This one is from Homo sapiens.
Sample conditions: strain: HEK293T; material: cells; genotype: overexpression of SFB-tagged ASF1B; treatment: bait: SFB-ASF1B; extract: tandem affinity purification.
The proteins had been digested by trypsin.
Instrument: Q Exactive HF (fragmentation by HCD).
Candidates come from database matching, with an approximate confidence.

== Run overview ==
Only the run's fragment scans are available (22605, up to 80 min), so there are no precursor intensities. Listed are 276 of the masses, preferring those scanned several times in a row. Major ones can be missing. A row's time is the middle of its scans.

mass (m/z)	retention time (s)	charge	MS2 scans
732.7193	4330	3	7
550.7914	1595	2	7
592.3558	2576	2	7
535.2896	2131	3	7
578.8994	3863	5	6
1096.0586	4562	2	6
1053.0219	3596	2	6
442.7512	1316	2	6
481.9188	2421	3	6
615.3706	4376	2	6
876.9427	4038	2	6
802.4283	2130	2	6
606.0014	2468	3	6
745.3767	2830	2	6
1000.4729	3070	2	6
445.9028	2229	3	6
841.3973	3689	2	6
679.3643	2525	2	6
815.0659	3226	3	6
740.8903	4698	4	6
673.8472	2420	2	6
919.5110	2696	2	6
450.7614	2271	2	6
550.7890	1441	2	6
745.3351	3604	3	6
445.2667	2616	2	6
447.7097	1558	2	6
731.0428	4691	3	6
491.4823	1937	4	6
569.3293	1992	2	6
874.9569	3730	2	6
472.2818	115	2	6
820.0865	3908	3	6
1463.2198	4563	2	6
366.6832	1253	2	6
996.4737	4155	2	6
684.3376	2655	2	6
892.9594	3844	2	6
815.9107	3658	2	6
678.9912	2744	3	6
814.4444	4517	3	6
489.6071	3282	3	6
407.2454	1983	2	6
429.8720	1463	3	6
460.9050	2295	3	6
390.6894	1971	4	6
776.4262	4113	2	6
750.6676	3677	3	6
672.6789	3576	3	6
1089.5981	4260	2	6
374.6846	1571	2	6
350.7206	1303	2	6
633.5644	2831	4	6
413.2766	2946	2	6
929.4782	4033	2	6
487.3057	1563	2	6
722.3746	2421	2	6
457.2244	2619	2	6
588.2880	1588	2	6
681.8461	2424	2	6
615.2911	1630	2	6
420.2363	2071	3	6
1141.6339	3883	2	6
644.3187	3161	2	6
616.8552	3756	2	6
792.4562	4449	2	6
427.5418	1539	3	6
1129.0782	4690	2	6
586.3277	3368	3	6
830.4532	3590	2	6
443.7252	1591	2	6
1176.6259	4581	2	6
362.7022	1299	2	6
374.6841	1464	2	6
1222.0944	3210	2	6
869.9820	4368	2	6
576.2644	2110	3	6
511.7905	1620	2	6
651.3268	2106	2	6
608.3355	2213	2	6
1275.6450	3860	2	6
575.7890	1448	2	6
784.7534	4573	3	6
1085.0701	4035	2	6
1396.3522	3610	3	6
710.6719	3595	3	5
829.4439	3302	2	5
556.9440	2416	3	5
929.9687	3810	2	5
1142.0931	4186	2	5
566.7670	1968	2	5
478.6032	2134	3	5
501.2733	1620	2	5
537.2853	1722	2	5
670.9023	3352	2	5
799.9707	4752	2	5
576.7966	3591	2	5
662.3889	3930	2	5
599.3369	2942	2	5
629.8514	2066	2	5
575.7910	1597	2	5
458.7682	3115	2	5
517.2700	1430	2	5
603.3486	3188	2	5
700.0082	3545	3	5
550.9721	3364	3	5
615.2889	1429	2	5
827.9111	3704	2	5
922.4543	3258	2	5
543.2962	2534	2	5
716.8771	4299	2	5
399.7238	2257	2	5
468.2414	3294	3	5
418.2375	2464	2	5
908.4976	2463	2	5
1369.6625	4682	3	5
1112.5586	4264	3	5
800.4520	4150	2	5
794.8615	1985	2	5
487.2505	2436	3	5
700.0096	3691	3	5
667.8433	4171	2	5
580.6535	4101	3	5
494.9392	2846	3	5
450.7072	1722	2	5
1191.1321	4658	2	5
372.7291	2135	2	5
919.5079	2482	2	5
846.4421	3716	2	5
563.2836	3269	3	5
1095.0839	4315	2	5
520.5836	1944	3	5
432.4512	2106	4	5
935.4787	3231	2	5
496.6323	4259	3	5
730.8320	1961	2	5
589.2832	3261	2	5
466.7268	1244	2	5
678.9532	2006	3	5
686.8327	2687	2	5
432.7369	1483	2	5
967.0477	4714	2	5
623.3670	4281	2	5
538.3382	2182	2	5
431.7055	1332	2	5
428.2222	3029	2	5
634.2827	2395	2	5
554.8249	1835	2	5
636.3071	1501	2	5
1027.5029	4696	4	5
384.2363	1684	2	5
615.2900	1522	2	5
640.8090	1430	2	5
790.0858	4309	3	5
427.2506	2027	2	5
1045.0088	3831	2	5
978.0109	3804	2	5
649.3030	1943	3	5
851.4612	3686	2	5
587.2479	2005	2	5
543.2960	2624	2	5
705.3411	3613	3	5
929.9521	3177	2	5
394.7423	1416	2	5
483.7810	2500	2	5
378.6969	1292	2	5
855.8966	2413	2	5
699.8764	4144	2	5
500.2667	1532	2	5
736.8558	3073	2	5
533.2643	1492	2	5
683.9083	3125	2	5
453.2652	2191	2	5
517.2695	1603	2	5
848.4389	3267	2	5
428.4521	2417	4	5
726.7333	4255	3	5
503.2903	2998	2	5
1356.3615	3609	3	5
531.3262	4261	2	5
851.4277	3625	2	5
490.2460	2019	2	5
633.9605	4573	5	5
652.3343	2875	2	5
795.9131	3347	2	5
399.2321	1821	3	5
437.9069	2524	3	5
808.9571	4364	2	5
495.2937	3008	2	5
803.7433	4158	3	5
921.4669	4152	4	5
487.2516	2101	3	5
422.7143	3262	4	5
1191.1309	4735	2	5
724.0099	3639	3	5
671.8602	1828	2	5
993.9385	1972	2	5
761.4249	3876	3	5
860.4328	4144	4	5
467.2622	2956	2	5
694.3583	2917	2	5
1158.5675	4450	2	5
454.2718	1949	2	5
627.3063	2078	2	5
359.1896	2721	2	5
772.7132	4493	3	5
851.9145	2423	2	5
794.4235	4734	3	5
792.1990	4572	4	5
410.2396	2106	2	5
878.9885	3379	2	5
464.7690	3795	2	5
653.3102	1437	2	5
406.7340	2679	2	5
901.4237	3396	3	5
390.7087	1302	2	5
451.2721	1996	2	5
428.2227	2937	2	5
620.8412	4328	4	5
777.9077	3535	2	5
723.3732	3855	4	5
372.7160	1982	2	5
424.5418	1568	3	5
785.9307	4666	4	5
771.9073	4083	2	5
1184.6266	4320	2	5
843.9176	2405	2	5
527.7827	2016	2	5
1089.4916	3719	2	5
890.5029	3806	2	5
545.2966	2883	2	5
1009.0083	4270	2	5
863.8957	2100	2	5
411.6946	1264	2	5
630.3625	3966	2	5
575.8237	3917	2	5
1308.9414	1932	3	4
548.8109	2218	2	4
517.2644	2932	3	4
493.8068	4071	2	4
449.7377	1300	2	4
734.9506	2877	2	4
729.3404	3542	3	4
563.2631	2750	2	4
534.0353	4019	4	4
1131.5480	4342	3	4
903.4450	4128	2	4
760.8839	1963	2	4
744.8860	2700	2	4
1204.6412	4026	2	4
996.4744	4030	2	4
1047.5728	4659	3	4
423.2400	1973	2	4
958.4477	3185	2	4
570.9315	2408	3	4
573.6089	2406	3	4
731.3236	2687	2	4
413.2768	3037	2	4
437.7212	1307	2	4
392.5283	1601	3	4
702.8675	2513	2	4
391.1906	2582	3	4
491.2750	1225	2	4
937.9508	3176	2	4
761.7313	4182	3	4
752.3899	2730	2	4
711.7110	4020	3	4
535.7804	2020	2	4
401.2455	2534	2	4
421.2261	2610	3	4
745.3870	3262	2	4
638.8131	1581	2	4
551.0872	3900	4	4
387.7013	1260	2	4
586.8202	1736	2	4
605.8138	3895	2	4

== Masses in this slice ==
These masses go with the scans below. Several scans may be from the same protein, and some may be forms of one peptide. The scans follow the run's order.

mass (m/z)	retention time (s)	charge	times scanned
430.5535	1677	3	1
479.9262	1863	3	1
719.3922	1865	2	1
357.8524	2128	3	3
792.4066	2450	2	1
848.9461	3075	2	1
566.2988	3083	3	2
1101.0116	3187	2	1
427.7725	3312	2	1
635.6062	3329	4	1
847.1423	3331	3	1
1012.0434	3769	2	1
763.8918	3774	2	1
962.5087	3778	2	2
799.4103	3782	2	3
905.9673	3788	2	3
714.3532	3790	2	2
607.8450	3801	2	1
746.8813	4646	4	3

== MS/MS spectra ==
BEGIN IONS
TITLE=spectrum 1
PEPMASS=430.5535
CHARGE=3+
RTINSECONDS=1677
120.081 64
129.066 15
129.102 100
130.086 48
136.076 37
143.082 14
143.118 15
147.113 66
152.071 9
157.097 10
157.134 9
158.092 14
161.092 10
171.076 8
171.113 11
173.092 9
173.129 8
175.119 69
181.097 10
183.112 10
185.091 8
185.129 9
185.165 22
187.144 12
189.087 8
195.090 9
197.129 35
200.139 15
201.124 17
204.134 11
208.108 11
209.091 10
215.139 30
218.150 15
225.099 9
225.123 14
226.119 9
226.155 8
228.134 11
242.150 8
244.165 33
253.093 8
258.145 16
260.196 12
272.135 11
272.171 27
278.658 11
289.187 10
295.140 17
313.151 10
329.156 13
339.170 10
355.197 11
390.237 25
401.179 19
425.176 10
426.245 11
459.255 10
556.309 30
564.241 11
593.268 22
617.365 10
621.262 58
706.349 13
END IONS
Proposed sequence: RDEYGLPSQPK
Probability: 0.99
Could also be: n/a
From: 5'-3' exoribonuclease 1 (XRN1, Q8IZH2)
Fragment annotation: 129.102 y1-H2O | 147.113 y1 | 621.262 b5 | 130.086 y1-NH3 | 136.076 Imm-Y | 244.165 y2 | 556.309 y5 | 593.268 a5 | 401.179 b3 | 295.140 int. PSQ-H2O | 278.658 y5++ | 355.197 y3-NH3 | 272.135 b2 | 564.241 b4 | 313.151 int. PSQ | 459.255 y4 | 226.155 y2-H2O

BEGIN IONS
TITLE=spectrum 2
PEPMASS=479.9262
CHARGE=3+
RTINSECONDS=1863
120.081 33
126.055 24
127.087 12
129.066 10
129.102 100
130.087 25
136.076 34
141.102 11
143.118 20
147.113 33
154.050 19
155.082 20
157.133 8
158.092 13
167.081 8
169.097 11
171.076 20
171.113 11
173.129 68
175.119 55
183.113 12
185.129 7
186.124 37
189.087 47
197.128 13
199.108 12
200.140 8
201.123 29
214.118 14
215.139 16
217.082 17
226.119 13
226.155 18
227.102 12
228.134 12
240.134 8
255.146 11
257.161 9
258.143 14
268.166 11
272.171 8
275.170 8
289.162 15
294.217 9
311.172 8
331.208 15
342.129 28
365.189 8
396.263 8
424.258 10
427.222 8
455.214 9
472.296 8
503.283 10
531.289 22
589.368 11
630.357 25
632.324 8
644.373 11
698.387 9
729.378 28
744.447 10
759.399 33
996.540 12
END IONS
Proposed sequence: SEPKPGLPEDLQK
Probability: 0.99
Could also be: n/a
From: Protein CMSS1 (CMSS1, Q9BQ75)
Fragment annotation: 129.102 y1-H2O | 189.087 a2 | 147.113 y1 | 729.378 y6 | 130.087 y1-NH3 | 217.082 b2 | 258.143 y2-NH3 | 996.540 y9 | 503.283 y4 | 257.161 y2-H2O | 632.324 y5 | 275.170 y2 | 365.189 y6++

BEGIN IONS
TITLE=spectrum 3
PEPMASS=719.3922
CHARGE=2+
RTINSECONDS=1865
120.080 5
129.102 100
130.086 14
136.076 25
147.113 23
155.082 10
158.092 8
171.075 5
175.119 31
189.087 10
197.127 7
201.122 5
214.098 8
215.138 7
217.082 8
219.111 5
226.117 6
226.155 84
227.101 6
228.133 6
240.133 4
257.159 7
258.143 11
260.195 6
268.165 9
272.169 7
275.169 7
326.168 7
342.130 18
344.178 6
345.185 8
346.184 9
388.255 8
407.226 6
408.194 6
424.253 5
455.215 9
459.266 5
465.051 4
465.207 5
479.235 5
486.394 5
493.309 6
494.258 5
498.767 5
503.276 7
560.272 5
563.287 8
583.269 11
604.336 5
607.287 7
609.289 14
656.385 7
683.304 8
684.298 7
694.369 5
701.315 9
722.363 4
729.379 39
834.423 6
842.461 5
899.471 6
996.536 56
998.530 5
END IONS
Same neutral mass as scan 2, at another charge and at about the same time. Recurring here: that scan's b2, y1, y2, y4, y6 and y9.
Proposed sequence: SEPKPGLPEDLQK
Probability: 0.90
Could also be: n/a
From: Protein CMSS1 (CMSS1, Q9BQ75)
Fragment annotation: 129.102 y1-H2O | 996.536 y9 | 729.379 y6 | 147.113 y1 | 342.130 int. PED | 609.289 int. PGLPED | 130.086 y1-NH3 | 583.269 int. PEDLQ | 258.143 y2-NH3 | 189.087 a2 | 268.165 int. PGL | 455.215 int. LPED | 388.255 y3 | 217.082 b2 | 275.169 y2 | 503.276 y4 | 257.159 y2-H2O | 899.471 y8 | 493.309 int. PKPGL | 498.767 y9++ | 494.258 int. PGLPE | 842.461 y7

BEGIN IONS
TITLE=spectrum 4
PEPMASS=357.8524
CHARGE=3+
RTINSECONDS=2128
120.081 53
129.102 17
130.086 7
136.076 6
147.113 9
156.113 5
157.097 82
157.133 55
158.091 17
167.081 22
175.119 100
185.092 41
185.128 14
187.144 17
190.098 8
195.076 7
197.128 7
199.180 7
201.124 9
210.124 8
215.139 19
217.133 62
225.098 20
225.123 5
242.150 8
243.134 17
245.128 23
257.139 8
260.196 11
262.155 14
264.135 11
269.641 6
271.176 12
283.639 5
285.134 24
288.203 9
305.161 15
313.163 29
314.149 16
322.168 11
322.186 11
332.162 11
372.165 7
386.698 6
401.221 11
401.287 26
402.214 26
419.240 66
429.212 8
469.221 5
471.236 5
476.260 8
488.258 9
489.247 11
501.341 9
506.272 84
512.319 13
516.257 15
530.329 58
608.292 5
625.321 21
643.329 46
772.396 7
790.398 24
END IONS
Proposed sequence: PSPFHSPFR
Probability: 0.99
Could also be: n/a
From: Histone chaperone ASF1B (ASF1B, Q9NVP2)
Fragment annotation: 175.119 y1 | 506.272 y4 | 157.097 a2 | 419.240 y3 | 120.081 Imm-F | 643.329 y5 | 185.092 b2 | 313.163 y5-H2O++ | 402.214 y3-NH3 | 285.134 int. FH | 790.398 y6 | 245.128 y4-NH3++ | 167.081 b2-H2O | 625.321 y5-H2O | 225.098 int. HS | 158.091 y1-NH3 | 314.149 int. SPF-H2O | 305.161 y2-NH3 | 264.135 b3-H2O | 322.186 y2 | 332.162 int. SPF | 322.168 y5++ | 489.247 y4-NH3 | 488.258 y4-H2O | 429.212 b4 | 210.124 y3++ | 257.139 int. FH-CO | 372.165 int. FHS | 386.698 y6-H2O++ | 469.221 int. SPFH | 283.639 b5++

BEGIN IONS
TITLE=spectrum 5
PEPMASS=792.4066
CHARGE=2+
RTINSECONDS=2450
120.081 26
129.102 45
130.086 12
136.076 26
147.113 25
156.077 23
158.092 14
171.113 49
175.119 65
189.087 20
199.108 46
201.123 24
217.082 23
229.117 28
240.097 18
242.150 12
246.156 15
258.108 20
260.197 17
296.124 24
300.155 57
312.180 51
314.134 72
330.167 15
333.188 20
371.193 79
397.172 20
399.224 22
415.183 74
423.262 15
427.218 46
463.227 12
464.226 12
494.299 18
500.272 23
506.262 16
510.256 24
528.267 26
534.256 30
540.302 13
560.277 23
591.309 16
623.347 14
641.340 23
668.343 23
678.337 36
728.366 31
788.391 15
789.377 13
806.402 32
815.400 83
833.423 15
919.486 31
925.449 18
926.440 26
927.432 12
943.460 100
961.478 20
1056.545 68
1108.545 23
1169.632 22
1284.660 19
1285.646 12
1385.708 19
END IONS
Proposed sequence: TPTDLLQSSTLDRH
Probability: 0.99
Could also be: n/a
From: Isoform 4 of CCR4-NOT transcription complex subunit 4 (CNOT4, O95628-4) (or a close relative)
Fragment annotation: 943.460 b9 | 815.400 y7 | 415.183 b4 | 314.134 int. PTD | 1056.545 y9 | 300.155 b3 | 312.180 y2 | 171.113 a2 | 427.218 int. PTDL | 199.108 b2 | 728.366 y6 | 229.117 int. DL | 926.440 b9-NH3 | 528.267 b5 | 296.124 int. PTD-H2O | 201.123 int. DL-CO | 510.256 b5-H2O | 217.082 int. TD | 500.272 a5 | 156.077 y1 | 1169.632 y10 | 189.087 int. ST | 397.172 b4-H2O | 1284.660 y11 | 1385.708 y12 | 925.449 b9-H2O | 330.167 int. TDL | 623.347 b6-H2O | 540.302 int. PTDLL | 463.227 y8-H2O++ | 242.150 int. LQ

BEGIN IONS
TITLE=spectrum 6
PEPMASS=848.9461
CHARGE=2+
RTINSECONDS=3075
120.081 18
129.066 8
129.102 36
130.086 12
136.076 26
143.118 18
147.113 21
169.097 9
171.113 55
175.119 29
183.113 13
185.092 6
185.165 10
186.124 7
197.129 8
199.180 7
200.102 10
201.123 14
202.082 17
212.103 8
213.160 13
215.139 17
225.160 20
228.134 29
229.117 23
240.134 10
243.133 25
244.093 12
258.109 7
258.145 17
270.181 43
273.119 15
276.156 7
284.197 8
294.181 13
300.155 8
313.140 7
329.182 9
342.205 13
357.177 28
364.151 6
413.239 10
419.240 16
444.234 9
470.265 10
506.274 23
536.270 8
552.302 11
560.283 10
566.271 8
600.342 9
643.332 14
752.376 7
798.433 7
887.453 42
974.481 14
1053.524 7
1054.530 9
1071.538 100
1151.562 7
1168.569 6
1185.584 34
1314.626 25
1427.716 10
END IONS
Compared with scan 4, this peptide measures about 625.34 Da heavier. The peaks in common include scan 4's y1, y3, y4 and y5.
Proposed sequence: VAVLENPSPFHSPFR
Probability: 0.99
Could also be: n/a
From: Histone chaperone ASF1B (ASF1B, Q9NVP2)
Fragment annotation: 1071.538 y9 | 171.113 b2 | 270.181 b3 | 887.453 y7 | 1185.584 y10 | 175.119 y1 | 357.177 int. LEN | 243.133 int. LE | 1314.626 y11 | 506.274 y4 | 143.118 a2 | 120.081 Imm-F | 215.139 int. LE-CO | 419.240 y3 | 643.332 y5 | 974.481 y8 | 342.205 int. VLE | 213.160 int. VL | 244.093 int. EN | 185.165 int. VL-CO | 1427.716 y12 | 413.239 int. AVLE | 444.234 y7++ | 1054.530 y9-H2O isotope | 284.197 int. AVL | 566.271 int. PSPFH | 536.270 y9++ | 212.103 int. NP | 1053.524 y9-H2O | 185.092 int. PS

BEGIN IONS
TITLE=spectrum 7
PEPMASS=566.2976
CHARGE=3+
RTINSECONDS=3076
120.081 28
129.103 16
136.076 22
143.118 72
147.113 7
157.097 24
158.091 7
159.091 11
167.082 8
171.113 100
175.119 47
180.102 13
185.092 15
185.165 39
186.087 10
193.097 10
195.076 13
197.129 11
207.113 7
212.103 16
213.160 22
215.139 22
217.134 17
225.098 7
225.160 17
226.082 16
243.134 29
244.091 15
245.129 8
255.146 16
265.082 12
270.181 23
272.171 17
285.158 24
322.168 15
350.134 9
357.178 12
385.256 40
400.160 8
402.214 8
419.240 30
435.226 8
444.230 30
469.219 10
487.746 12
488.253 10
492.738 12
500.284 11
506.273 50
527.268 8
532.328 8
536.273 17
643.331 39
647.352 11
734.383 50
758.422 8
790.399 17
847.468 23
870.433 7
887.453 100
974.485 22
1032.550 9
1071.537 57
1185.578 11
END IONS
Same neutral mass as scan 6, at another charge and at about the same time. Shared peaks include that scan's y4, y5, y7, y7++, y8, y9, y9++ and y10.
Proposed sequence: VAVLENPSPFHSPFR
Probability: 0.98
Could also be: n/a
From: Histone chaperone ASF1B (ASF1B, Q9NVP2)
Fragment annotation: 171.113 b2 | 887.453 y7 | 143.118 a2 | 1071.537 y9 | 506.273 y4 | 175.119 y1 | 643.331 y5 | 185.165 int. VL-CO | 444.230 y7++ | 419.240 y3 | 243.134 int. LE | 120.081 Imm-F | 157.097 int. PS-CO | 270.181 b3 | 213.160 int. VL | 974.485 y8 | 215.139 int. LE-CO | 536.273 y9++ | 790.399 y6 | 226.082 int. EN-H2O | 212.103 int. NP | 185.092 int. PS | 244.091 int. EN | 322.168 y5++ | 357.178 int. LEN | 487.746 y8++ | 1185.578 y10 | 469.219 int. SPFH | 402.214 y3-NH3 | 245.129 y4-NH3++ | 167.082 int. PS-H2O | 435.226 y7-H2O++ | 527.268 y9-H2O++ | 870.433 y7-NH3 | 158.091 y1-NH3 | 225.098 int. HS

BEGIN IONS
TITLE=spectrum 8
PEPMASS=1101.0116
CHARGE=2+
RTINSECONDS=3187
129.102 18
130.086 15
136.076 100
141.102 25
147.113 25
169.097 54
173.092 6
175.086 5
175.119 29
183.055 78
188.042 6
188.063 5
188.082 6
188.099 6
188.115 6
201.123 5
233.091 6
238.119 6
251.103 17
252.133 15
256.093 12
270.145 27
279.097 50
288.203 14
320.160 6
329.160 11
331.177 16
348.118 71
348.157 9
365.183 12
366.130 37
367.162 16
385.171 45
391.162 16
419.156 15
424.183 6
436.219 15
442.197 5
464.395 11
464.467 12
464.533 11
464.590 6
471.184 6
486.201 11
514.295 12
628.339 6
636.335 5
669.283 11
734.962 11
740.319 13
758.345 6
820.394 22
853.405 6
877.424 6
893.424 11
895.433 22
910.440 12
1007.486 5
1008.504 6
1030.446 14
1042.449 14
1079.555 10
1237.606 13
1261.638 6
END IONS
Proposed sequence: unknown

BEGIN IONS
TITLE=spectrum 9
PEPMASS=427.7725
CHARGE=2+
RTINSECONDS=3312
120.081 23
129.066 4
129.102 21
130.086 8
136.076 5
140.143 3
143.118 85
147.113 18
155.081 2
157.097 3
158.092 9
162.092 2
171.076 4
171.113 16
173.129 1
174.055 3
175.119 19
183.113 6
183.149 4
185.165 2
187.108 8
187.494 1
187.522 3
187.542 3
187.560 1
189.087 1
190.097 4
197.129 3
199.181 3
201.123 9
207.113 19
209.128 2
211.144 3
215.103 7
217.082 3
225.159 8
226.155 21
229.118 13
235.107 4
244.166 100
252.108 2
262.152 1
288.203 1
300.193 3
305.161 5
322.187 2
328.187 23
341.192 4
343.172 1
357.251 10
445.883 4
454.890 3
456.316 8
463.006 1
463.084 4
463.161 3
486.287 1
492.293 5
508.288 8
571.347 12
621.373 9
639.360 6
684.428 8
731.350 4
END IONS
Proposed sequence: GLLDVLPK
Probability: 0.99
Could also be: n/a
From: E3 ubiquitin-protein ligase UBR5 (UBR5, O95071)
Fragment annotation: 244.166 y2 | 143.118 a2 | 328.187 int. LDV | 129.102 y1-H2O | 226.155 y2-H2O | 147.113 y1 | 171.113 b2 | 229.118 int. LD | 571.347 y5 | 357.251 y3 | 201.123 int. LD-CO | 130.086 y1-NH3 | 456.316 y4 | 187.108 int. DV-CO | 684.428 y6 | 215.103 int. DV | 183.149 int. LP-CO | 211.144 int. LP

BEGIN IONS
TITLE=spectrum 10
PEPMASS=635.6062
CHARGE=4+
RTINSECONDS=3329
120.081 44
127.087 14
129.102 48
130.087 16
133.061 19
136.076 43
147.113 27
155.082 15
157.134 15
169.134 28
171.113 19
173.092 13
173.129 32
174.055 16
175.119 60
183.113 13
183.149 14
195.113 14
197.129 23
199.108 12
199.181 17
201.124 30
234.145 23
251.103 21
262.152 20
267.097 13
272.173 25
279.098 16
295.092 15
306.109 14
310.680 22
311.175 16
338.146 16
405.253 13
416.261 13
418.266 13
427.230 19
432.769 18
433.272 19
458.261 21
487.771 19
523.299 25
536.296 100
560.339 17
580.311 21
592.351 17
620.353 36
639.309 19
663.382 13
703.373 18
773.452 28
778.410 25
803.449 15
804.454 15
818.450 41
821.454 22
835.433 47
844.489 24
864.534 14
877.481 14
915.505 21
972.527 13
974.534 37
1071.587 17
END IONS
Proposed sequence: TPPAAAALGAPPPLVTAAGPPTPPGPPR
Probability: 0.90
Could also be: n/a
From: Fibrosin-1-like protein (FBRSL1, Q9HCM7)
Fragment annotation: 175.119 y1 | 818.450 y8 | 620.353 y6 | 272.173 y2 | 523.299 y5 | 310.680 y6++ | 821.454 b10 | 580.311 b7 | 458.261 y9++ | 915.505 y9 | 262.152 y5++ | 171.113 a2 | 804.454 b10-H2O isotope | 803.449 b10-H2O | 405.253 int. PPPL | 972.527 y10 | 199.108 b2

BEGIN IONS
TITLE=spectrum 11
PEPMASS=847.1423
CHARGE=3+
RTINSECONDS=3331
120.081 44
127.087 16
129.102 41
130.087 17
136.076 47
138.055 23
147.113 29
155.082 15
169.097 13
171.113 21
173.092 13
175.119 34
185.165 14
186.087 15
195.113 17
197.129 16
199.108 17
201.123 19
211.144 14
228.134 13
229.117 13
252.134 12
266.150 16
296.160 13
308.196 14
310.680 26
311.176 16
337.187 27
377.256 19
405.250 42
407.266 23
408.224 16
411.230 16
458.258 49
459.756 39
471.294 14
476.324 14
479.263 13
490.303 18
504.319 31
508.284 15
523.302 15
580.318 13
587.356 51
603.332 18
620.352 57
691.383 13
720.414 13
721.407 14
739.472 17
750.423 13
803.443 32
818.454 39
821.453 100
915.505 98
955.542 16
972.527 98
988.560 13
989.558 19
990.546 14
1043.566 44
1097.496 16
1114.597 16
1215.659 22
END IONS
The same neutral mass as scan 10, at another charge and at about the same time. Shared peaks include that scan's y1, y5, y6, y6++, y8, y9, y9++ and y10.
Proposed sequence: TPPAAAALGAPPPLVTAAGPPTPPGPPR
Probability: 0.99
Could also be: n/a
From: Fibrosin-1-like protein (FBRSL1, Q9HCM7)
Fragment annotation: 821.453 b10 | 915.505 y9 | 972.527 y10 | 620.352 y6 | 458.258 y9++ | 1043.566 y11 | 405.250 int. PPPL | 818.454 y8 | 175.119 y1 | 803.443 b10-H2O | 504.319 int. PPPLV | 337.187 int. PPAA | 310.680 y6++ | 407.266 int. PPLV | 1215.659 y13 | 171.113 a2 | 201.123 int. VT | 603.332 y6-NH3 | 195.113 int. PP | 199.108 b2 | 127.087 int. GP-CO | 408.224 int. PPAAA | 266.150 int. PPA | 1114.597 y12 | 155.082 int. GP | 523.302 y5 | 721.407 y7 | 308.196 int. PPL | 211.144 int. PL | 479.263 int. PPAAAA | 750.423 b9 | 296.160 b3 | 173.092 int. TA | 169.097 int. PA | 252.134 int. GPP

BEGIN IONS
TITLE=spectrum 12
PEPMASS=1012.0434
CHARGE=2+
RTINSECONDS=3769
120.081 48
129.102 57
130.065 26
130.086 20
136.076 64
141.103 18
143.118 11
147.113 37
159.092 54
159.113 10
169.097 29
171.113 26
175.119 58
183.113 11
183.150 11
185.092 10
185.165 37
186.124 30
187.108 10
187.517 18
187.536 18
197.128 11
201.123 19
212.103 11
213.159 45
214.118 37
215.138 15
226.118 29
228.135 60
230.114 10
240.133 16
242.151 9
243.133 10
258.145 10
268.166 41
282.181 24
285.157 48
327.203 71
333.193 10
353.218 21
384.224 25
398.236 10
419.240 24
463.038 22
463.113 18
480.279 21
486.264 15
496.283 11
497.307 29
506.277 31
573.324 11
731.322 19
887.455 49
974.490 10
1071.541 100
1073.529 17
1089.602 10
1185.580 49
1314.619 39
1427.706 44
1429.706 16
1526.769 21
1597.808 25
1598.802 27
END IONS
Against scan 6, the neutral mass is about 326.19 Da heavier. The peaks in common include scan 6's y3, y4, y7, y8, y9, y10, y11 and y12. Shifted by that mass: that scan's b2 to 497.307 (b5 here).
Proposed sequence: VLNVAVLENPSPFHSPFR
Probability: 0.99
Could also be: n/a
From: Histone chaperone ASF1B (ASF1B, Q9NVP2)
Fragment annotation: 1071.541 y9 | 327.203 b3 | 228.135 int. LN | 175.119 y1 | 887.455 y7 | 1185.580 y10 | 120.081 Imm-F | 285.157 int. NVA | 213.159 b2 | 1427.706 y12 | 1314.619 y11 | 185.165 a2 | 214.118 int. NV | 506.277 y4 | 186.124 int. NV-CO | 497.307 b5 | 1598.802 y14 isotope | 171.113 int. VA | 1597.808 y14 | 384.224 int. NVAV | 419.240 y3 | 1526.769 y13 | 480.279 b5-NH3 | 215.138 int. LE-CO | 143.118 int. VA-CO | 212.103 int. NP | 243.133 int. LE | 185.092 int. PS | 974.490 y8 | 398.236 int. LNVA

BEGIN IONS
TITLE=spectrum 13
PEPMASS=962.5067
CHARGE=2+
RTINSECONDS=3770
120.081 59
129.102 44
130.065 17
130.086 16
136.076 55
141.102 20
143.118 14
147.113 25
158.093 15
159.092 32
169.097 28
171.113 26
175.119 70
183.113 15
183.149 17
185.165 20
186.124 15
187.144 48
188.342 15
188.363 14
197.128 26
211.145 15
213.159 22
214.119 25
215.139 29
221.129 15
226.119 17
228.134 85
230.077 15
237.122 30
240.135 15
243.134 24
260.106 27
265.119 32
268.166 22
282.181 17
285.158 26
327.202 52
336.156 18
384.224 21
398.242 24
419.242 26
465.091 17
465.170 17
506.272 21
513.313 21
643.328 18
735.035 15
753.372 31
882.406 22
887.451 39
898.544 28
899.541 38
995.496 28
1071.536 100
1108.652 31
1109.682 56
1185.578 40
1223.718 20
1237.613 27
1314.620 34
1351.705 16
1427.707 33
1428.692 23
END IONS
Compared with scan 12, this peptide measures about 99.07 Da lighter. Shared peaks include that scan's y1, y3, y4, y7, y9, y10, y11 and y12. Moved by the same mass: scan 12's b3 to 228.134 (b2 here), b5 to 398.242 (b4 here).
Proposed sequence: LNVAVLENPSPFHSPFR
Probability: 0.99
Could also be: n/a
From: Histone chaperone ASF1B (ASF1B, Q9NVP2)
Fragment annotation: 1071.536 y9 | 228.134 b2 | 175.119 y1 | 120.081 Imm-F | 327.202 b3 | 1185.578 y10 | 887.451 y7 | 1314.620 y11 | 1427.707 y12 | 419.242 y3 | 285.158 int. NVA | 398.242 b4 | 384.224 int. NVAV | 506.272 y4 | 643.328 y5 | 158.093 y1-NH3

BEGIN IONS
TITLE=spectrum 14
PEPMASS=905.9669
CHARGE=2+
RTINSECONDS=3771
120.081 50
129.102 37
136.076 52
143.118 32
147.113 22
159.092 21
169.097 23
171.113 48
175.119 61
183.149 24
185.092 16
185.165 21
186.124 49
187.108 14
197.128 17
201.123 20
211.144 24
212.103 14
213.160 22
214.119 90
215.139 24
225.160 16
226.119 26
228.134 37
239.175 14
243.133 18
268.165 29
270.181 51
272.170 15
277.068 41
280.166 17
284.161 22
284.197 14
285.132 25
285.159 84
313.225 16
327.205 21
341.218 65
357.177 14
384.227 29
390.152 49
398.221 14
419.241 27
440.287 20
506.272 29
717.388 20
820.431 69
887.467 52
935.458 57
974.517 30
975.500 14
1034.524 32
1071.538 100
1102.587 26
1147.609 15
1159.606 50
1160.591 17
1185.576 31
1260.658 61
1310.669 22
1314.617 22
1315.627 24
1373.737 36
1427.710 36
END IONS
Relative to scan 13, this peptide measures about 113.08 Da lighter. Recurring here: scan 13's y1, y3, y4, y9, y10, y11 and y12. Moved by the same mass: that scan's b3 to 214.119 (b2 here), b4 to 285.159 (b3 here).
Proposed sequence: NVAVLENPSPFHSPFR
Probability: 0.99
Could also be: n/a
From: Histone chaperone ASF1B (ASF1B, Q9NVP2)
Fragment annotation: 1071.538 y9 | 214.119 b2 | 285.159 b3 | 175.119 y1 | 270.181 int. VAV | 120.081 Imm-F | 186.124 a2 | 1427.710 y12 | 1185.576 y10 | 384.227 b4 | 506.272 y4 | 419.241 y3 | 1315.627 y11 isotope | 1314.617 y11 | 284.197 int. AVL | 357.177 int. LEN

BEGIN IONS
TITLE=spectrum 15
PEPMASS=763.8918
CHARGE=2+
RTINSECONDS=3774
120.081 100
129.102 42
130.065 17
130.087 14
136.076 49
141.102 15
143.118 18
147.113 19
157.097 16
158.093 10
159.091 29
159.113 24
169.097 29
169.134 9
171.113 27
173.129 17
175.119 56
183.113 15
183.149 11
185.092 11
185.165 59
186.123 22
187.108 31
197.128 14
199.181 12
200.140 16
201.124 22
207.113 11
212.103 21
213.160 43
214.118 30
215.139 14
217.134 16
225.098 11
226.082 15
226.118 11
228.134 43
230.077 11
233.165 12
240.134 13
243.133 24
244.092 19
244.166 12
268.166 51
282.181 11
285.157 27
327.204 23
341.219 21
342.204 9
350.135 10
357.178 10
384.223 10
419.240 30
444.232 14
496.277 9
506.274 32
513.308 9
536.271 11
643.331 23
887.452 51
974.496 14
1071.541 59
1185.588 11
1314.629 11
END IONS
Against scan 7, the neutral mass is about 170.10 Da lighter. Recurring here: that scan's y4, y5, y7, y7++, y8, y9, y9++ and y10.
Proposed sequence: VLENPSPFHSPFR
Probability: 0.99
Could also be: n/a
From: Histone chaperone ASF1B (ASF1B, Q9NVP2)
Fragment annotation: 120.081 Imm-F | 185.165 a2 | 1071.541 y9 | 175.119 y1 | 887.452 y7 | 213.160 b2 | 506.274 y4 | 419.240 y3 | 643.331 y5 | 974.496 y8 | 444.232 y7++ | 1314.629 y11 | 1185.588 y10 | 536.271 y9++ | 357.178 int. LEN | 158.093 y1-NH3 | 342.204 b3

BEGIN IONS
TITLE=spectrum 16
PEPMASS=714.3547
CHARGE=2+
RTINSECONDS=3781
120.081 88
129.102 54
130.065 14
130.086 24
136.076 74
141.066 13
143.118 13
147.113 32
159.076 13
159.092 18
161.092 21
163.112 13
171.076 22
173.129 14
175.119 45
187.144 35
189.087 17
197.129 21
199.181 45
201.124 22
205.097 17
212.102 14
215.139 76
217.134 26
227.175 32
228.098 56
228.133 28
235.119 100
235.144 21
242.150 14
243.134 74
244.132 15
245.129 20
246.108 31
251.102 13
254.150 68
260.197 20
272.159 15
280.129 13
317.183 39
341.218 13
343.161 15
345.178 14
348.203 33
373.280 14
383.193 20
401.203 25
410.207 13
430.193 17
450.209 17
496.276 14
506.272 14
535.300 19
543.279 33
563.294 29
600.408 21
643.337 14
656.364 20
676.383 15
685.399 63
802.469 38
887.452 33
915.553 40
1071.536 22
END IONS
Relative to scan 15, the neutral mass is about 99.07 Da lighter. Shared peaks include scan 15's y1, y4, y5, y7 and y9. Shifted by that mass: scan 15's b3 to 243.134 (b2 here).
Proposed sequence: LENPSPFHSPFR
Probability: 0.75
Could also be: n/a
From: Histone chaperone ASF1B (ASF1B, Q9NVP2), if the peptide is right
Fragment annotation: 120.081 Imm-F | 215.139 a2 | 243.134 b2 | 175.119 y1 | 887.452 y7 | 1071.536 y9 | 643.337 y5 | 506.272 y4

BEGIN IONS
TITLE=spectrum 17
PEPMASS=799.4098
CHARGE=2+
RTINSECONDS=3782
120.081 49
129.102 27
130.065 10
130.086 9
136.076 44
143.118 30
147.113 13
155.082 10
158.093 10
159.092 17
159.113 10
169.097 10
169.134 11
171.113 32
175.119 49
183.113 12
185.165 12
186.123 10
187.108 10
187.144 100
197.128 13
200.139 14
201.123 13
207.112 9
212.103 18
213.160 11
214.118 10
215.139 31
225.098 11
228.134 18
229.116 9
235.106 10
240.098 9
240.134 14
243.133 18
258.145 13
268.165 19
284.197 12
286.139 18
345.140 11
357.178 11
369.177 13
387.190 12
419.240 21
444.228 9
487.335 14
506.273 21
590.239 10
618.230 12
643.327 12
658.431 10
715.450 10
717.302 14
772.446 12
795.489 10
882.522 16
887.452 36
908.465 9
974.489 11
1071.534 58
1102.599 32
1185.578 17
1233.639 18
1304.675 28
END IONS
Relative to scan 15, this peptide measures about 71.04 Da heavier. Shared peaks include scan 15's y3, y4, y5, y7, y7++, y8, y9 and y10. Shifted by that mass: scan 15's b2 to 284.197 (b3 here).
Proposed sequence: AVLENPSPFHSPFR
Probability: 0.99
Could also be: n/a
From: Histone chaperone ASF1B (ASF1B, Q9NVP2)
Fragment annotation: 1071.534 y9 | 120.081 Imm-F | 175.119 y1 | 887.452 y7 | 171.113 b2 | 143.118 a2 | 419.240 y3 | 506.273 y4 | 1185.578 y10 | 284.197 b3 | 643.327 y5 | 974.489 y8 | 357.178 int. LEN | 158.093 y1-NH3 | 444.228 y7++

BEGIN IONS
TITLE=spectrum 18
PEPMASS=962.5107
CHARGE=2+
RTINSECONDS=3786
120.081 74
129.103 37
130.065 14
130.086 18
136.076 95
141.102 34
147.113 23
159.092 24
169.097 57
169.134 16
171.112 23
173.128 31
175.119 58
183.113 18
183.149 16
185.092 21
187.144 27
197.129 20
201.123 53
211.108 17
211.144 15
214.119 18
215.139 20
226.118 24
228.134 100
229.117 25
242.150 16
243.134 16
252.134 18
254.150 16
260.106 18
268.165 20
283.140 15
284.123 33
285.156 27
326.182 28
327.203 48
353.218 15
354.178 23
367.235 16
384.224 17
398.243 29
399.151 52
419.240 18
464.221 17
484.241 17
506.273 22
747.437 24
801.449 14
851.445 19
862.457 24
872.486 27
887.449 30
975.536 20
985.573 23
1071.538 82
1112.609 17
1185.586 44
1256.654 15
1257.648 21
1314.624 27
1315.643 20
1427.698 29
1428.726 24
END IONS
Same precursor as scan 13 and at about the same time. Shared peaks include that scan's y1, y3, y4, y7, y9, y10, y11 and y12.
Proposed sequence: LNVAVLENPSPFHSPFR
Probability: 0.99
Could also be: n/a
From: Histone chaperone ASF1B (ASF1B, Q9NVP2)
Fragment annotation: 228.134 b2 | 1071.538 y9 | 120.081 Imm-F | 175.119 y1 | 327.203 b3 | 1185.586 y10 | 887.449 y7 | 1427.698 y12 | 398.243 b4 | 285.156 int. NVA | 1314.624 y11 | 506.273 y4 | 419.240 y3 | 384.224 int. NVAV | 211.108 b2-NH3

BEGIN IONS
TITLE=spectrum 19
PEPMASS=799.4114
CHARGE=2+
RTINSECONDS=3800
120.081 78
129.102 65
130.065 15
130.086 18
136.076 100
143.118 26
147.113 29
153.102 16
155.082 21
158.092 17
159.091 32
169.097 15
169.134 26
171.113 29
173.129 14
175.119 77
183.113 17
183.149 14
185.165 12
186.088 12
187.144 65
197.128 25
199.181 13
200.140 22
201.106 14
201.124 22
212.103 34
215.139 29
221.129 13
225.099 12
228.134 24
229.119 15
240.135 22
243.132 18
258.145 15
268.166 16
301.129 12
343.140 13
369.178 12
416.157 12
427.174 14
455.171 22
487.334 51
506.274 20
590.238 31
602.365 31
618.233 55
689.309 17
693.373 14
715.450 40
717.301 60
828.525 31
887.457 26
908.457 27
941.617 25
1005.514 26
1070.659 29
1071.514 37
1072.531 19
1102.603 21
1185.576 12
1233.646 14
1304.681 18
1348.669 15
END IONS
Proposed sequence: AVLENPSPFHSPFR
Probability: 0.40
Could also be: n/a
From: Histone chaperone ASF1B (ASF1B, Q9NVP2), if the peptide is right
Fragment annotation: 120.081 Imm-F | 175.119 y1 | 171.113 b2 | 887.457 y7 | 143.118 a2 | 506.274 y4 | 158.092 y1-NH3 | 153.102 b2-H2O | 1185.576 y10

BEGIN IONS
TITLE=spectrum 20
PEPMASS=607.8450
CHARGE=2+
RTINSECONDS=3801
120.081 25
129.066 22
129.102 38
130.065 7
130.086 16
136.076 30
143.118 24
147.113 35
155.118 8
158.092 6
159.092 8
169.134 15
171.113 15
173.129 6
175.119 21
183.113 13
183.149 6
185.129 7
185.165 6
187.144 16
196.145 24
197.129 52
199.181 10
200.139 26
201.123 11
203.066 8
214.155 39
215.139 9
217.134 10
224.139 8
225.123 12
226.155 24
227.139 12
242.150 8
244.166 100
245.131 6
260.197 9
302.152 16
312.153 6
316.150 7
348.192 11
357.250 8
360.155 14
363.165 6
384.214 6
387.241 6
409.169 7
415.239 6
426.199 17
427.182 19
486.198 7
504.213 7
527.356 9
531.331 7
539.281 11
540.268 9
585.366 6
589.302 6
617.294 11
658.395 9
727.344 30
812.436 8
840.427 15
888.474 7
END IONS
Proposed sequence: QISDLMGLIPK
Probability: 0.99
Could also be: n/a
From: E3 ubiquitin-protein ligase UBR5 (UBR5, O95071)
Fragment annotation: 244.166 y2 | 214.155 a2 | 129.102 y1-H2O | 147.113 y1 | 727.344 b7-H2O | 226.155 y2-H2O | 427.182 b4-NH3 | 426.199 b4-H2O | 130.086 y1-NH3 | 302.152 int. LMG | 840.427 b8-H2O | 225.123 b2-NH3 | 227.139 y2-NH3 | 539.281 b5-H2O | 527.356 y5 | 540.268 b5-NH3 | 658.395 y6 | 242.150 b2 | 224.139 b2-H2O | 357.250 y3 | 316.150 int. ISD | 415.239 int. LMGL | 312.153 b3-NH3

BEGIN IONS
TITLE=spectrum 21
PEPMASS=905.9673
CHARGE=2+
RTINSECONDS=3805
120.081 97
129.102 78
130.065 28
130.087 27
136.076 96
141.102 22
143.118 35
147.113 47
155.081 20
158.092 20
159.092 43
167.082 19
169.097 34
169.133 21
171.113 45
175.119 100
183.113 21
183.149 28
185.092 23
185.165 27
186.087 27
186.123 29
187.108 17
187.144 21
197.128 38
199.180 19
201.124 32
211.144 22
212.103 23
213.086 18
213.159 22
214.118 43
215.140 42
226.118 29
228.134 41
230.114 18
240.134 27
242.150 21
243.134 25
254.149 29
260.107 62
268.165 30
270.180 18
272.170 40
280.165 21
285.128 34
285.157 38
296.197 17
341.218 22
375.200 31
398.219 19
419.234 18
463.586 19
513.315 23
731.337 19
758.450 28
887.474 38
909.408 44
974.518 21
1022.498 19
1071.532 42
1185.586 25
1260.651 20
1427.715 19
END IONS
Same precursor as scan 14. Shared peaks include that scan's b2, b3, y1, y3, y9, y10 and y12.
Proposed sequence: NVAVLENPSPFHSPFR
Probability: 0.80
Could also be: n/a
From: Histone chaperone ASF1B (ASF1B, Q9NVP2), if the peptide is right
Fragment annotation: 175.119 y1 | 120.081 Imm-F | 214.118 b2 | 1071.532 y9 | 285.157 b3 | 186.123 a2 | 1185.586 y10 | 158.092 y1-NH3 | 1427.715 y12 | 270.180 int. VAV | 419.234 y3

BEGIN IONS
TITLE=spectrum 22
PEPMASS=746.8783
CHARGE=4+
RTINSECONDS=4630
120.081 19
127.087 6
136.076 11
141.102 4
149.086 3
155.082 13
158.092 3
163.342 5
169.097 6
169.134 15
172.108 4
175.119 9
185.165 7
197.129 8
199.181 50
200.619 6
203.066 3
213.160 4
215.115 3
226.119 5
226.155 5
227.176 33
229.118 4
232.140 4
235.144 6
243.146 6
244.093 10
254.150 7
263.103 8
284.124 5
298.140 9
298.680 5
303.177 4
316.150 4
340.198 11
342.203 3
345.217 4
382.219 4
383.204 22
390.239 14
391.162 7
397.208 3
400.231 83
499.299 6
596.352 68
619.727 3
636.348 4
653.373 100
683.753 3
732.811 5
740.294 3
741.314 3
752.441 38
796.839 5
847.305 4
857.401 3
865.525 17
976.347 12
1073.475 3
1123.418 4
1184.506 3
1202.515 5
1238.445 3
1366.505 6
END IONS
Proposed sequence: IIYVGSAESEEFDQILDSVLVGPVPAGR + an aluminium ion in place of three protons (+23.958 Da) (site open)
Probability: 0.90
Could also be: n/a
From: Histone chaperone ASF1B (ASF1B, Q9NVP2)
Fragment annotation: 653.373 y7 | 400.231 y4 | 596.352 y6 | 199.181 a2 | 752.441 y8 | 227.176 b2 | 383.204 y4-NH3 | 120.081 Imm-F | 865.525 y9 | 169.134 int. PV-CO | 390.239 b3 | 155.082 int. GP | 136.076 Imm-Y | 244.093 int. DQ | 175.119 y1 | 298.140 int. LDS-H2O | 263.103 int. FD | 197.129 int. PV | 185.165 int. VL-CO | 254.150 int. VGP | 391.162 int. FDQ | 169.097 int. PA | 127.087 int. GP-CO | 200.619 y4++ | 499.299 y5 | 1202.515 b11 | 298.680 y6++ | 226.119 int. PAG | 213.160 int. VL | 636.348 y7-NH3 | 303.177 y3 | 229.118 int. LD | 316.150 int. LDS | 141.102 int. PA-CO | 232.140 y2 | 382.219 y4-H2O | 158.092 y1-NH3 | 857.401 b8 | 1073.475 b10 | 342.203 int. ILD | 203.066 int. DS | 215.115 y2-NH3 | 1184.506 b11-H2O

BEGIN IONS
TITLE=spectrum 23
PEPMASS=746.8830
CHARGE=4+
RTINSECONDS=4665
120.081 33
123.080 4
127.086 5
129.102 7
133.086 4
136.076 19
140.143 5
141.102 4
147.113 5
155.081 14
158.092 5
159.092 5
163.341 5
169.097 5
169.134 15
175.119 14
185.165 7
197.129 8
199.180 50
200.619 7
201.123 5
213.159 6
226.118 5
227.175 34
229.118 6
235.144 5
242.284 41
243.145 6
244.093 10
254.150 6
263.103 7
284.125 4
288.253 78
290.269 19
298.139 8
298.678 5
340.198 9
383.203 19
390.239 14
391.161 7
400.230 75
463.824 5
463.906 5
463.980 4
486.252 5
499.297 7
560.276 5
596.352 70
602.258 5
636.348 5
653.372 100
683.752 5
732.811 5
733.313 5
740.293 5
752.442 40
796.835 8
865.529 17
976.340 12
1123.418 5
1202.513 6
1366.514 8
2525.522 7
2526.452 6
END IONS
Proposed sequence: IIYVGSAESEEFDQILDSVLVGPVPAGR, carrying an aluminium ion in place of three protons (+23.958 Da) at an undetermined site
Probability: 0.40
Could also be: n/a
From: Histone chaperone ASF1B (ASF1B, Q9NVP2), if the peptide is right
Fragment annotation: 653.372 y7 | 400.230 y4 | 596.352 y6 | 199.180 a2 | 752.442 y8 | 227.175 b2 | 120.081 Imm-F | 383.203 y4-NH3 | 136.076 Imm-Y | 865.529 y9 | 169.134 int. PV-CO | 175.119 y1 | 155.081 int. GP | 390.239 b3 | 244.093 int. DQ | 197.129 int. PV | 263.103 int. FD | 185.165 int. VL-CO | 391.161 int. FDQ | 200.619 y4++ | 499.297 y5 | 213.159 int. VL | 229.118 int. LD | 254.150 int. VGP | 1202.513 b11 | 201.123 int. LD-CO | 169.097 int. PA | 158.092 y1-NH3 | 226.118 int. PAG | 127.086 int. GP-CO | 636.348 y7-NH3 | 298.678 y6++ | 141.102 int. PA-CO

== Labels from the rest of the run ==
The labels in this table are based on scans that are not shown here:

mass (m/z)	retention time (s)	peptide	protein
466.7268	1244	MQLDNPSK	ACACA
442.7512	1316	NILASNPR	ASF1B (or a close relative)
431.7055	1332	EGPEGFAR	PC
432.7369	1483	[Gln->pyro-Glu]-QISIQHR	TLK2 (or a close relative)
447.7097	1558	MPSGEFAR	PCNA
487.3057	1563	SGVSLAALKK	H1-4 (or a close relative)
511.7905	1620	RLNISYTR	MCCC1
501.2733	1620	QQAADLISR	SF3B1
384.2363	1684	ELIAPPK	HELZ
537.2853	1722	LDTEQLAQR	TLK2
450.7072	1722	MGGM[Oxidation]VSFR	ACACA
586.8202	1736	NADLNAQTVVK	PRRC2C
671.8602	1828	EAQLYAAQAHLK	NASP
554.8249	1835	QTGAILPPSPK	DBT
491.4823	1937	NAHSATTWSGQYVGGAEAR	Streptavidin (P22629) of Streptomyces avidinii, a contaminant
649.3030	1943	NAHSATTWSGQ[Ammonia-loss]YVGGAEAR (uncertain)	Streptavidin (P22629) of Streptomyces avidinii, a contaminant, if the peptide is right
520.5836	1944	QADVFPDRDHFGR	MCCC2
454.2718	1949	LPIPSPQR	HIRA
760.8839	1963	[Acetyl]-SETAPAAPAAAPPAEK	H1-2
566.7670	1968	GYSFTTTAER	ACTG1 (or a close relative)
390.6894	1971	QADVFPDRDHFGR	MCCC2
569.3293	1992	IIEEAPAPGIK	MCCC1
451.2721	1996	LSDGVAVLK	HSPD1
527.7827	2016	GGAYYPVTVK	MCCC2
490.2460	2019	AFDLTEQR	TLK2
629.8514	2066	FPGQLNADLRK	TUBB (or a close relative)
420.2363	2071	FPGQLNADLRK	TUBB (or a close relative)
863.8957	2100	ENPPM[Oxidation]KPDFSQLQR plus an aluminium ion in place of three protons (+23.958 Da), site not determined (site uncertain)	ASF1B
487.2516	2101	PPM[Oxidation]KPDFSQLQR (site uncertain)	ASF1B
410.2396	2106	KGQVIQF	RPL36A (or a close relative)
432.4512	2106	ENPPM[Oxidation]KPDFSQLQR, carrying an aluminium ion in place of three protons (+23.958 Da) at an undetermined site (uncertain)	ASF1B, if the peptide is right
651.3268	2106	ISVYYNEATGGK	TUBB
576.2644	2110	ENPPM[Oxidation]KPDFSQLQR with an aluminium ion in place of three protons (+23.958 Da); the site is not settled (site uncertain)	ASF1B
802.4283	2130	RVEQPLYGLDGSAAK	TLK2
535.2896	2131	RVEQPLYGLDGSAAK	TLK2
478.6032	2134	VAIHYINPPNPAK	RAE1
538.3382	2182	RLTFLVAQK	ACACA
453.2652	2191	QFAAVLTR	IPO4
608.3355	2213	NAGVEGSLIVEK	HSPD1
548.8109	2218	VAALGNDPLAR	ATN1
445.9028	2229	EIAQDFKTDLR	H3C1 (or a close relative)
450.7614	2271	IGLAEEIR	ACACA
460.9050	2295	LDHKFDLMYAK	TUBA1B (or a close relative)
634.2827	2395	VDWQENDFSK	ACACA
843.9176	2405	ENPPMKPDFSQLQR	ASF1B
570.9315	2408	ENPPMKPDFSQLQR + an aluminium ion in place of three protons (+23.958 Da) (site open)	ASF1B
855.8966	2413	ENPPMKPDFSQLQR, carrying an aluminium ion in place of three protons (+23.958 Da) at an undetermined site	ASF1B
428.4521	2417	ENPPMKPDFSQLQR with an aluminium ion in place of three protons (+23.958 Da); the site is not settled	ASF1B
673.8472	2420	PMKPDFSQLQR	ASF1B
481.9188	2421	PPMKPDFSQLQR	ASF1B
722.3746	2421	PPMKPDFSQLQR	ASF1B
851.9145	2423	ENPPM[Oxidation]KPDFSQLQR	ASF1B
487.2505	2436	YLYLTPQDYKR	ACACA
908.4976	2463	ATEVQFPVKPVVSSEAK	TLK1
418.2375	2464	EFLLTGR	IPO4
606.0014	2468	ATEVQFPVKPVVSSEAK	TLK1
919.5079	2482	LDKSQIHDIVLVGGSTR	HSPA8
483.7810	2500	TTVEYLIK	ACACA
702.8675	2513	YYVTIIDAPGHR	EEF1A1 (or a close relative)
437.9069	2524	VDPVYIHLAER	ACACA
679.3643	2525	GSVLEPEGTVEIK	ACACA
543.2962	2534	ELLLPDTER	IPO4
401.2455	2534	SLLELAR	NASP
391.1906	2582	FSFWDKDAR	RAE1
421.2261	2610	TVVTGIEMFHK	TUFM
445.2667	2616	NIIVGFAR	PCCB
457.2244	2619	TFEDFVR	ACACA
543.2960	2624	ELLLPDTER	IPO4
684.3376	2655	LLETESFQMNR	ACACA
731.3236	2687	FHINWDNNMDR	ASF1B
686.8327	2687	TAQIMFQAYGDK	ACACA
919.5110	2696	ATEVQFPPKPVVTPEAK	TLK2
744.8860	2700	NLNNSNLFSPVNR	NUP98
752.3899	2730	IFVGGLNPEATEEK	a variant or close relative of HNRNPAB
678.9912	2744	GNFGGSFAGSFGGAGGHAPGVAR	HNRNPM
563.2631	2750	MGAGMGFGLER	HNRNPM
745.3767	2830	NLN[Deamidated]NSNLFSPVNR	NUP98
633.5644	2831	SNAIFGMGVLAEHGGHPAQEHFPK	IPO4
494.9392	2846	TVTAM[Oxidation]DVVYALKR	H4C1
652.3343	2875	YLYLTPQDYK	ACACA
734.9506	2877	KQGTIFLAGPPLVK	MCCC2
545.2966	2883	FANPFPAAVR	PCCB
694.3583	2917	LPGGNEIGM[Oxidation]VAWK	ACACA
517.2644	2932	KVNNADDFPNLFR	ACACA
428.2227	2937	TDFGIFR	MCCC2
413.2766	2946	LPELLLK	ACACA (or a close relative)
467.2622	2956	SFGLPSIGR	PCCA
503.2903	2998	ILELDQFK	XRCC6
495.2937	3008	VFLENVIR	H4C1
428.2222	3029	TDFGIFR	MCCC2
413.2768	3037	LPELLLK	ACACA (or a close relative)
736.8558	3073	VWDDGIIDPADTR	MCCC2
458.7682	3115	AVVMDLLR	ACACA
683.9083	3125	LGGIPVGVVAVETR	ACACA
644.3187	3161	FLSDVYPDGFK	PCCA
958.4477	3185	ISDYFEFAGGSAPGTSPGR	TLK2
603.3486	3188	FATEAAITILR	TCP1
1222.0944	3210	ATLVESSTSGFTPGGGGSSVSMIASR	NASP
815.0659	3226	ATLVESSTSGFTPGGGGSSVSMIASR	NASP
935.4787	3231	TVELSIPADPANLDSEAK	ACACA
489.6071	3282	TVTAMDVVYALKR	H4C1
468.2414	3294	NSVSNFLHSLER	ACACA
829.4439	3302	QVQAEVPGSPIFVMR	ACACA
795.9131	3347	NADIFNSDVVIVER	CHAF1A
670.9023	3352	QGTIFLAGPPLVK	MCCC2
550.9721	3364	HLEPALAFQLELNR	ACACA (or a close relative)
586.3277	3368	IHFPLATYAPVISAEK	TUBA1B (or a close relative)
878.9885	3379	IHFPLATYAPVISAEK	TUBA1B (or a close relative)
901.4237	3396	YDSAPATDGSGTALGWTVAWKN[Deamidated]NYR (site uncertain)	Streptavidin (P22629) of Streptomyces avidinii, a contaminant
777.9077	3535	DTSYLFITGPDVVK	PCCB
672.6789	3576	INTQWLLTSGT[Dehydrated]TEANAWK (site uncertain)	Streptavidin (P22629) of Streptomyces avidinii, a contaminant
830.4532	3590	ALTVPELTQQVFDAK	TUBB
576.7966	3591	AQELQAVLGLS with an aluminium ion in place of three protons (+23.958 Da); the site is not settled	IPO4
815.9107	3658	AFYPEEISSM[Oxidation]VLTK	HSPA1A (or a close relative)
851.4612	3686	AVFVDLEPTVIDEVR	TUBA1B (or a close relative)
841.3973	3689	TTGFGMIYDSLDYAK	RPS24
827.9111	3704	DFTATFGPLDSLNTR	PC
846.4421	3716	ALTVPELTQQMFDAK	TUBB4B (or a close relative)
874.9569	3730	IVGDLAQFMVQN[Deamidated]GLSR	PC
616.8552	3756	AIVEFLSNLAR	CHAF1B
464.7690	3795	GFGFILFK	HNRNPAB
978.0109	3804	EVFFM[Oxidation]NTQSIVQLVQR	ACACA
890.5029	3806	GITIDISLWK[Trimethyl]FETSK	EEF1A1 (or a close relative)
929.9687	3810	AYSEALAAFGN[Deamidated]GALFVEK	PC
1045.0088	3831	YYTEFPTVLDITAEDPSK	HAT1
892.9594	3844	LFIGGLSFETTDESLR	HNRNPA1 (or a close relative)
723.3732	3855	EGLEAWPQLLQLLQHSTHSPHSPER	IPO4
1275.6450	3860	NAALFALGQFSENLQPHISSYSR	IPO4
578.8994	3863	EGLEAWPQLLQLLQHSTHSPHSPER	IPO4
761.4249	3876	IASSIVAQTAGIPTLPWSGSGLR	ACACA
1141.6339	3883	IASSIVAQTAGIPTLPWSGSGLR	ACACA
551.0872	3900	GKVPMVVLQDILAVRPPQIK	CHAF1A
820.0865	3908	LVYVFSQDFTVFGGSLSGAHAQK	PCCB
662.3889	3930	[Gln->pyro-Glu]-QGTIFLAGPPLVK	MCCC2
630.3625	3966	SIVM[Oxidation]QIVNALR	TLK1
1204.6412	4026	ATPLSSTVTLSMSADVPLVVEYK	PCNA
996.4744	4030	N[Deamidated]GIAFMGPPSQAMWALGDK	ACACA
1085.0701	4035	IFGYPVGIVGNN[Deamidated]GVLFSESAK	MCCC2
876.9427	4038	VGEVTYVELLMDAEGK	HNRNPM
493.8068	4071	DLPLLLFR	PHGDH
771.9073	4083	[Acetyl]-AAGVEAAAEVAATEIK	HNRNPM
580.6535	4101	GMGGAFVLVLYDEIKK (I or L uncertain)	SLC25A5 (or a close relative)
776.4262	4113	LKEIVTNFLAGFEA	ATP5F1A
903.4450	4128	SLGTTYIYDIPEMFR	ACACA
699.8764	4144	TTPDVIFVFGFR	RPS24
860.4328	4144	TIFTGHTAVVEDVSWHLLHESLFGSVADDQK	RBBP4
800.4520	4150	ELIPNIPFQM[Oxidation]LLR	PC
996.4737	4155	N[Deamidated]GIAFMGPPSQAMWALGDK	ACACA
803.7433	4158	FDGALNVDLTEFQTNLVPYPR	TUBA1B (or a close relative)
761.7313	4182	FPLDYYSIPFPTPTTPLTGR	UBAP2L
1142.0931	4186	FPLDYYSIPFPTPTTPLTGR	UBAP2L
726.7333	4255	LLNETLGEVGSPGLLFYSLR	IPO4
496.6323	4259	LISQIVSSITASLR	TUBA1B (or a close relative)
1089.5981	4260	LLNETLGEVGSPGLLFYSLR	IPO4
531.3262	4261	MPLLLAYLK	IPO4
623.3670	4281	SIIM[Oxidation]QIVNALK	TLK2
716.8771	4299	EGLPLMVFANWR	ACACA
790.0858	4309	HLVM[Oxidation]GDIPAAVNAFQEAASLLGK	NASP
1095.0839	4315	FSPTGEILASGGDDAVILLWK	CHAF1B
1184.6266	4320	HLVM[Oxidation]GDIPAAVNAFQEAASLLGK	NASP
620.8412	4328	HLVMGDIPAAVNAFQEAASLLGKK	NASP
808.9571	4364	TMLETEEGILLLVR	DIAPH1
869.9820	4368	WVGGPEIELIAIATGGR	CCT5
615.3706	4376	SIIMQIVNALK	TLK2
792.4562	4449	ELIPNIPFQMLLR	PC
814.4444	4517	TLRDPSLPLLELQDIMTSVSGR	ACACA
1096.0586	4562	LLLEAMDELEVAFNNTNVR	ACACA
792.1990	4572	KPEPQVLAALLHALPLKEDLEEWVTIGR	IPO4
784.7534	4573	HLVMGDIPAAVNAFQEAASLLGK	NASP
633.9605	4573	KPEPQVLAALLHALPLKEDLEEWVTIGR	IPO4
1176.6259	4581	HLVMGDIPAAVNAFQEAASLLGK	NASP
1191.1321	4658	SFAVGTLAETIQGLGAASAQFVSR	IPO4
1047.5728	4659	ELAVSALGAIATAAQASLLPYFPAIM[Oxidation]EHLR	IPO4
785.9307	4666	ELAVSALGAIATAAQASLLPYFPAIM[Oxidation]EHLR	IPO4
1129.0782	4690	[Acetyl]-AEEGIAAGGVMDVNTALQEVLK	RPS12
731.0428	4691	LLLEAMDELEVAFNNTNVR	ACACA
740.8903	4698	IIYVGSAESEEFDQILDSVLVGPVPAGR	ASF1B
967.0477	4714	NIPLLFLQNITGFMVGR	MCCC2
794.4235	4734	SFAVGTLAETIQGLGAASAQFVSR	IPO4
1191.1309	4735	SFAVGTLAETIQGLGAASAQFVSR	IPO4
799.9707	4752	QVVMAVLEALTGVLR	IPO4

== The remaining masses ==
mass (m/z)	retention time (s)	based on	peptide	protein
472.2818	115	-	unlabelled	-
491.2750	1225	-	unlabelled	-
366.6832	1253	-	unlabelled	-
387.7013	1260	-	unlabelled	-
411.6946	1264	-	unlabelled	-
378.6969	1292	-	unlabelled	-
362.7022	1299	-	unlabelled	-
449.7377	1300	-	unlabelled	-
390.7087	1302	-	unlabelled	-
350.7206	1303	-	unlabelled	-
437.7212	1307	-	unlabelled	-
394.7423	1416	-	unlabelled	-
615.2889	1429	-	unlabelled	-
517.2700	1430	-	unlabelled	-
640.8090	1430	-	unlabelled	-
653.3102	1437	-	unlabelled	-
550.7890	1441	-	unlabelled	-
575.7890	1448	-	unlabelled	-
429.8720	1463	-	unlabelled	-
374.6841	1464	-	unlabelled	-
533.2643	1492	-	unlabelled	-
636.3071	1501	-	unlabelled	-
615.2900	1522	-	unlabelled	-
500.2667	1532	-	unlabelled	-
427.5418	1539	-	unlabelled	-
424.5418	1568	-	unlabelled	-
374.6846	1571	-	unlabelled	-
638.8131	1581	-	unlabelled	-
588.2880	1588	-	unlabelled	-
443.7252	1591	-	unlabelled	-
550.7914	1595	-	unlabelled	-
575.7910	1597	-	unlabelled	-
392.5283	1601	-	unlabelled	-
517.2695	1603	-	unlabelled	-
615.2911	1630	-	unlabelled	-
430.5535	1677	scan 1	RDEYGLPSQPK	XRN1
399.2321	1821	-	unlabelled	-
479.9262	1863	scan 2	SEPKPGLPEDLQK	CMSS1
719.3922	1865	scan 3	SEPKPGLPEDLQK	CMSS1
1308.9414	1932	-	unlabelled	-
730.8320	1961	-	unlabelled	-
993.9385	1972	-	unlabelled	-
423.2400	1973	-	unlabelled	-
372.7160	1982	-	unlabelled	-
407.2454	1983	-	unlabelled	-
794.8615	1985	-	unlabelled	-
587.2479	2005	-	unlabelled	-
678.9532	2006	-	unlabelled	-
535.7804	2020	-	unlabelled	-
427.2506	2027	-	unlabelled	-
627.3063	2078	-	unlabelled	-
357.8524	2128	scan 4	PSPFHSPFR	ASF1B
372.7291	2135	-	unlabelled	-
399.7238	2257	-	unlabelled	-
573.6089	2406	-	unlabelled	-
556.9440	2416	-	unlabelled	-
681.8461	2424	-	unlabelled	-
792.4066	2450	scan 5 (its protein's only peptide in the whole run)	TPTDLLQSSTLDRH	CNOT4 (or a close relative) (rests on one peptide)
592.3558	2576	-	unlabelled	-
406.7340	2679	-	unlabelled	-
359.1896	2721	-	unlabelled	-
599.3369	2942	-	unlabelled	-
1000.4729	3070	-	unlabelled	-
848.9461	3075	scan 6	VAVLENPSPFHSPFR	ASF1B
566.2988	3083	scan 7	VAVLENPSPFHSPFR	ASF1B
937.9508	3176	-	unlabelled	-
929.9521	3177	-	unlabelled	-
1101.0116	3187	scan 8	unlabelled	-
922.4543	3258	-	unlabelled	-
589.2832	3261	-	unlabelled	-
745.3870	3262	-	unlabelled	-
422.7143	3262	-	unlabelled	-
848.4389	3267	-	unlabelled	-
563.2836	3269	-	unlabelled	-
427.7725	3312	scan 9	GLLDVLPK	UBR5
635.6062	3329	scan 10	TPPAAAALGAPPPLVTAAGPPTPPGPPR	FBRSL1
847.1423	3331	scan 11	TPPAAAALGAPPPLVTAAGPPTPPGPPR	FBRSL1
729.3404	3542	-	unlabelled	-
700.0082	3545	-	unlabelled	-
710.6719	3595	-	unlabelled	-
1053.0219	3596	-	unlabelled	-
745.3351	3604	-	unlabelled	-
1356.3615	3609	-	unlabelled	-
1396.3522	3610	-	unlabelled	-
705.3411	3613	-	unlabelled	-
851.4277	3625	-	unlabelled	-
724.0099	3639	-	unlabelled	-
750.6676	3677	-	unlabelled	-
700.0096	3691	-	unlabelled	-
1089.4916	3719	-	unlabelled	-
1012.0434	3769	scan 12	VLNVAVLENPSPFHSPFR	ASF1B
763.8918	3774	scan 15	VLENPSPFHSPFR	ASF1B
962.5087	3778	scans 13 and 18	LNVAVLENPSPFHSPFR	ASF1B
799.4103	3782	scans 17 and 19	AVLENPSPFHSPFR	ASF1B
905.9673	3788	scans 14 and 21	NVAVLENPSPFHSPFR	ASF1B
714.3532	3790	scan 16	LENPSPFHSPFR (uncertain)	ASF1B, if the peptide is right
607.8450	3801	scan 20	QISDLMGLIPK	UBR5
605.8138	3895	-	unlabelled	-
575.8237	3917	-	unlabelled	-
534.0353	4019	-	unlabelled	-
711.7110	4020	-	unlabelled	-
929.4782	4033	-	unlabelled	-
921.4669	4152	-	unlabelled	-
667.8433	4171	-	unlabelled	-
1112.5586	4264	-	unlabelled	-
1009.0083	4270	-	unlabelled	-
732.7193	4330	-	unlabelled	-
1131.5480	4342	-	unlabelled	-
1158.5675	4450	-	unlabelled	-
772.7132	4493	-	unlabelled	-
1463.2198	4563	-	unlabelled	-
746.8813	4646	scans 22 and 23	IIYVGSAESEEFDQILDSVLVGPVPAGR plus an aluminium ion in place of three protons (+23.958 Da), site not determined	ASF1B
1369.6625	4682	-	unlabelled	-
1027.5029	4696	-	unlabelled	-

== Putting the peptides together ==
- Scans 4, 6, 7, 12, 13, 14, 15, 17, 18 and 22: 8 peptides of Histone chaperone ASF1B (ASF1B, Q9NVP2). These scans cover residues 6-23 and 42-69 of its 202 residues. Scans 16, 19, 21 and 23 may belong here too.
- Scans 9 and 20: 2 peptides of E3 ubiquitin-protein ligase UBR5 (UBR5, O95071). These scans cover residues 1794-1804 and 2657-2664 of its 2799 residues.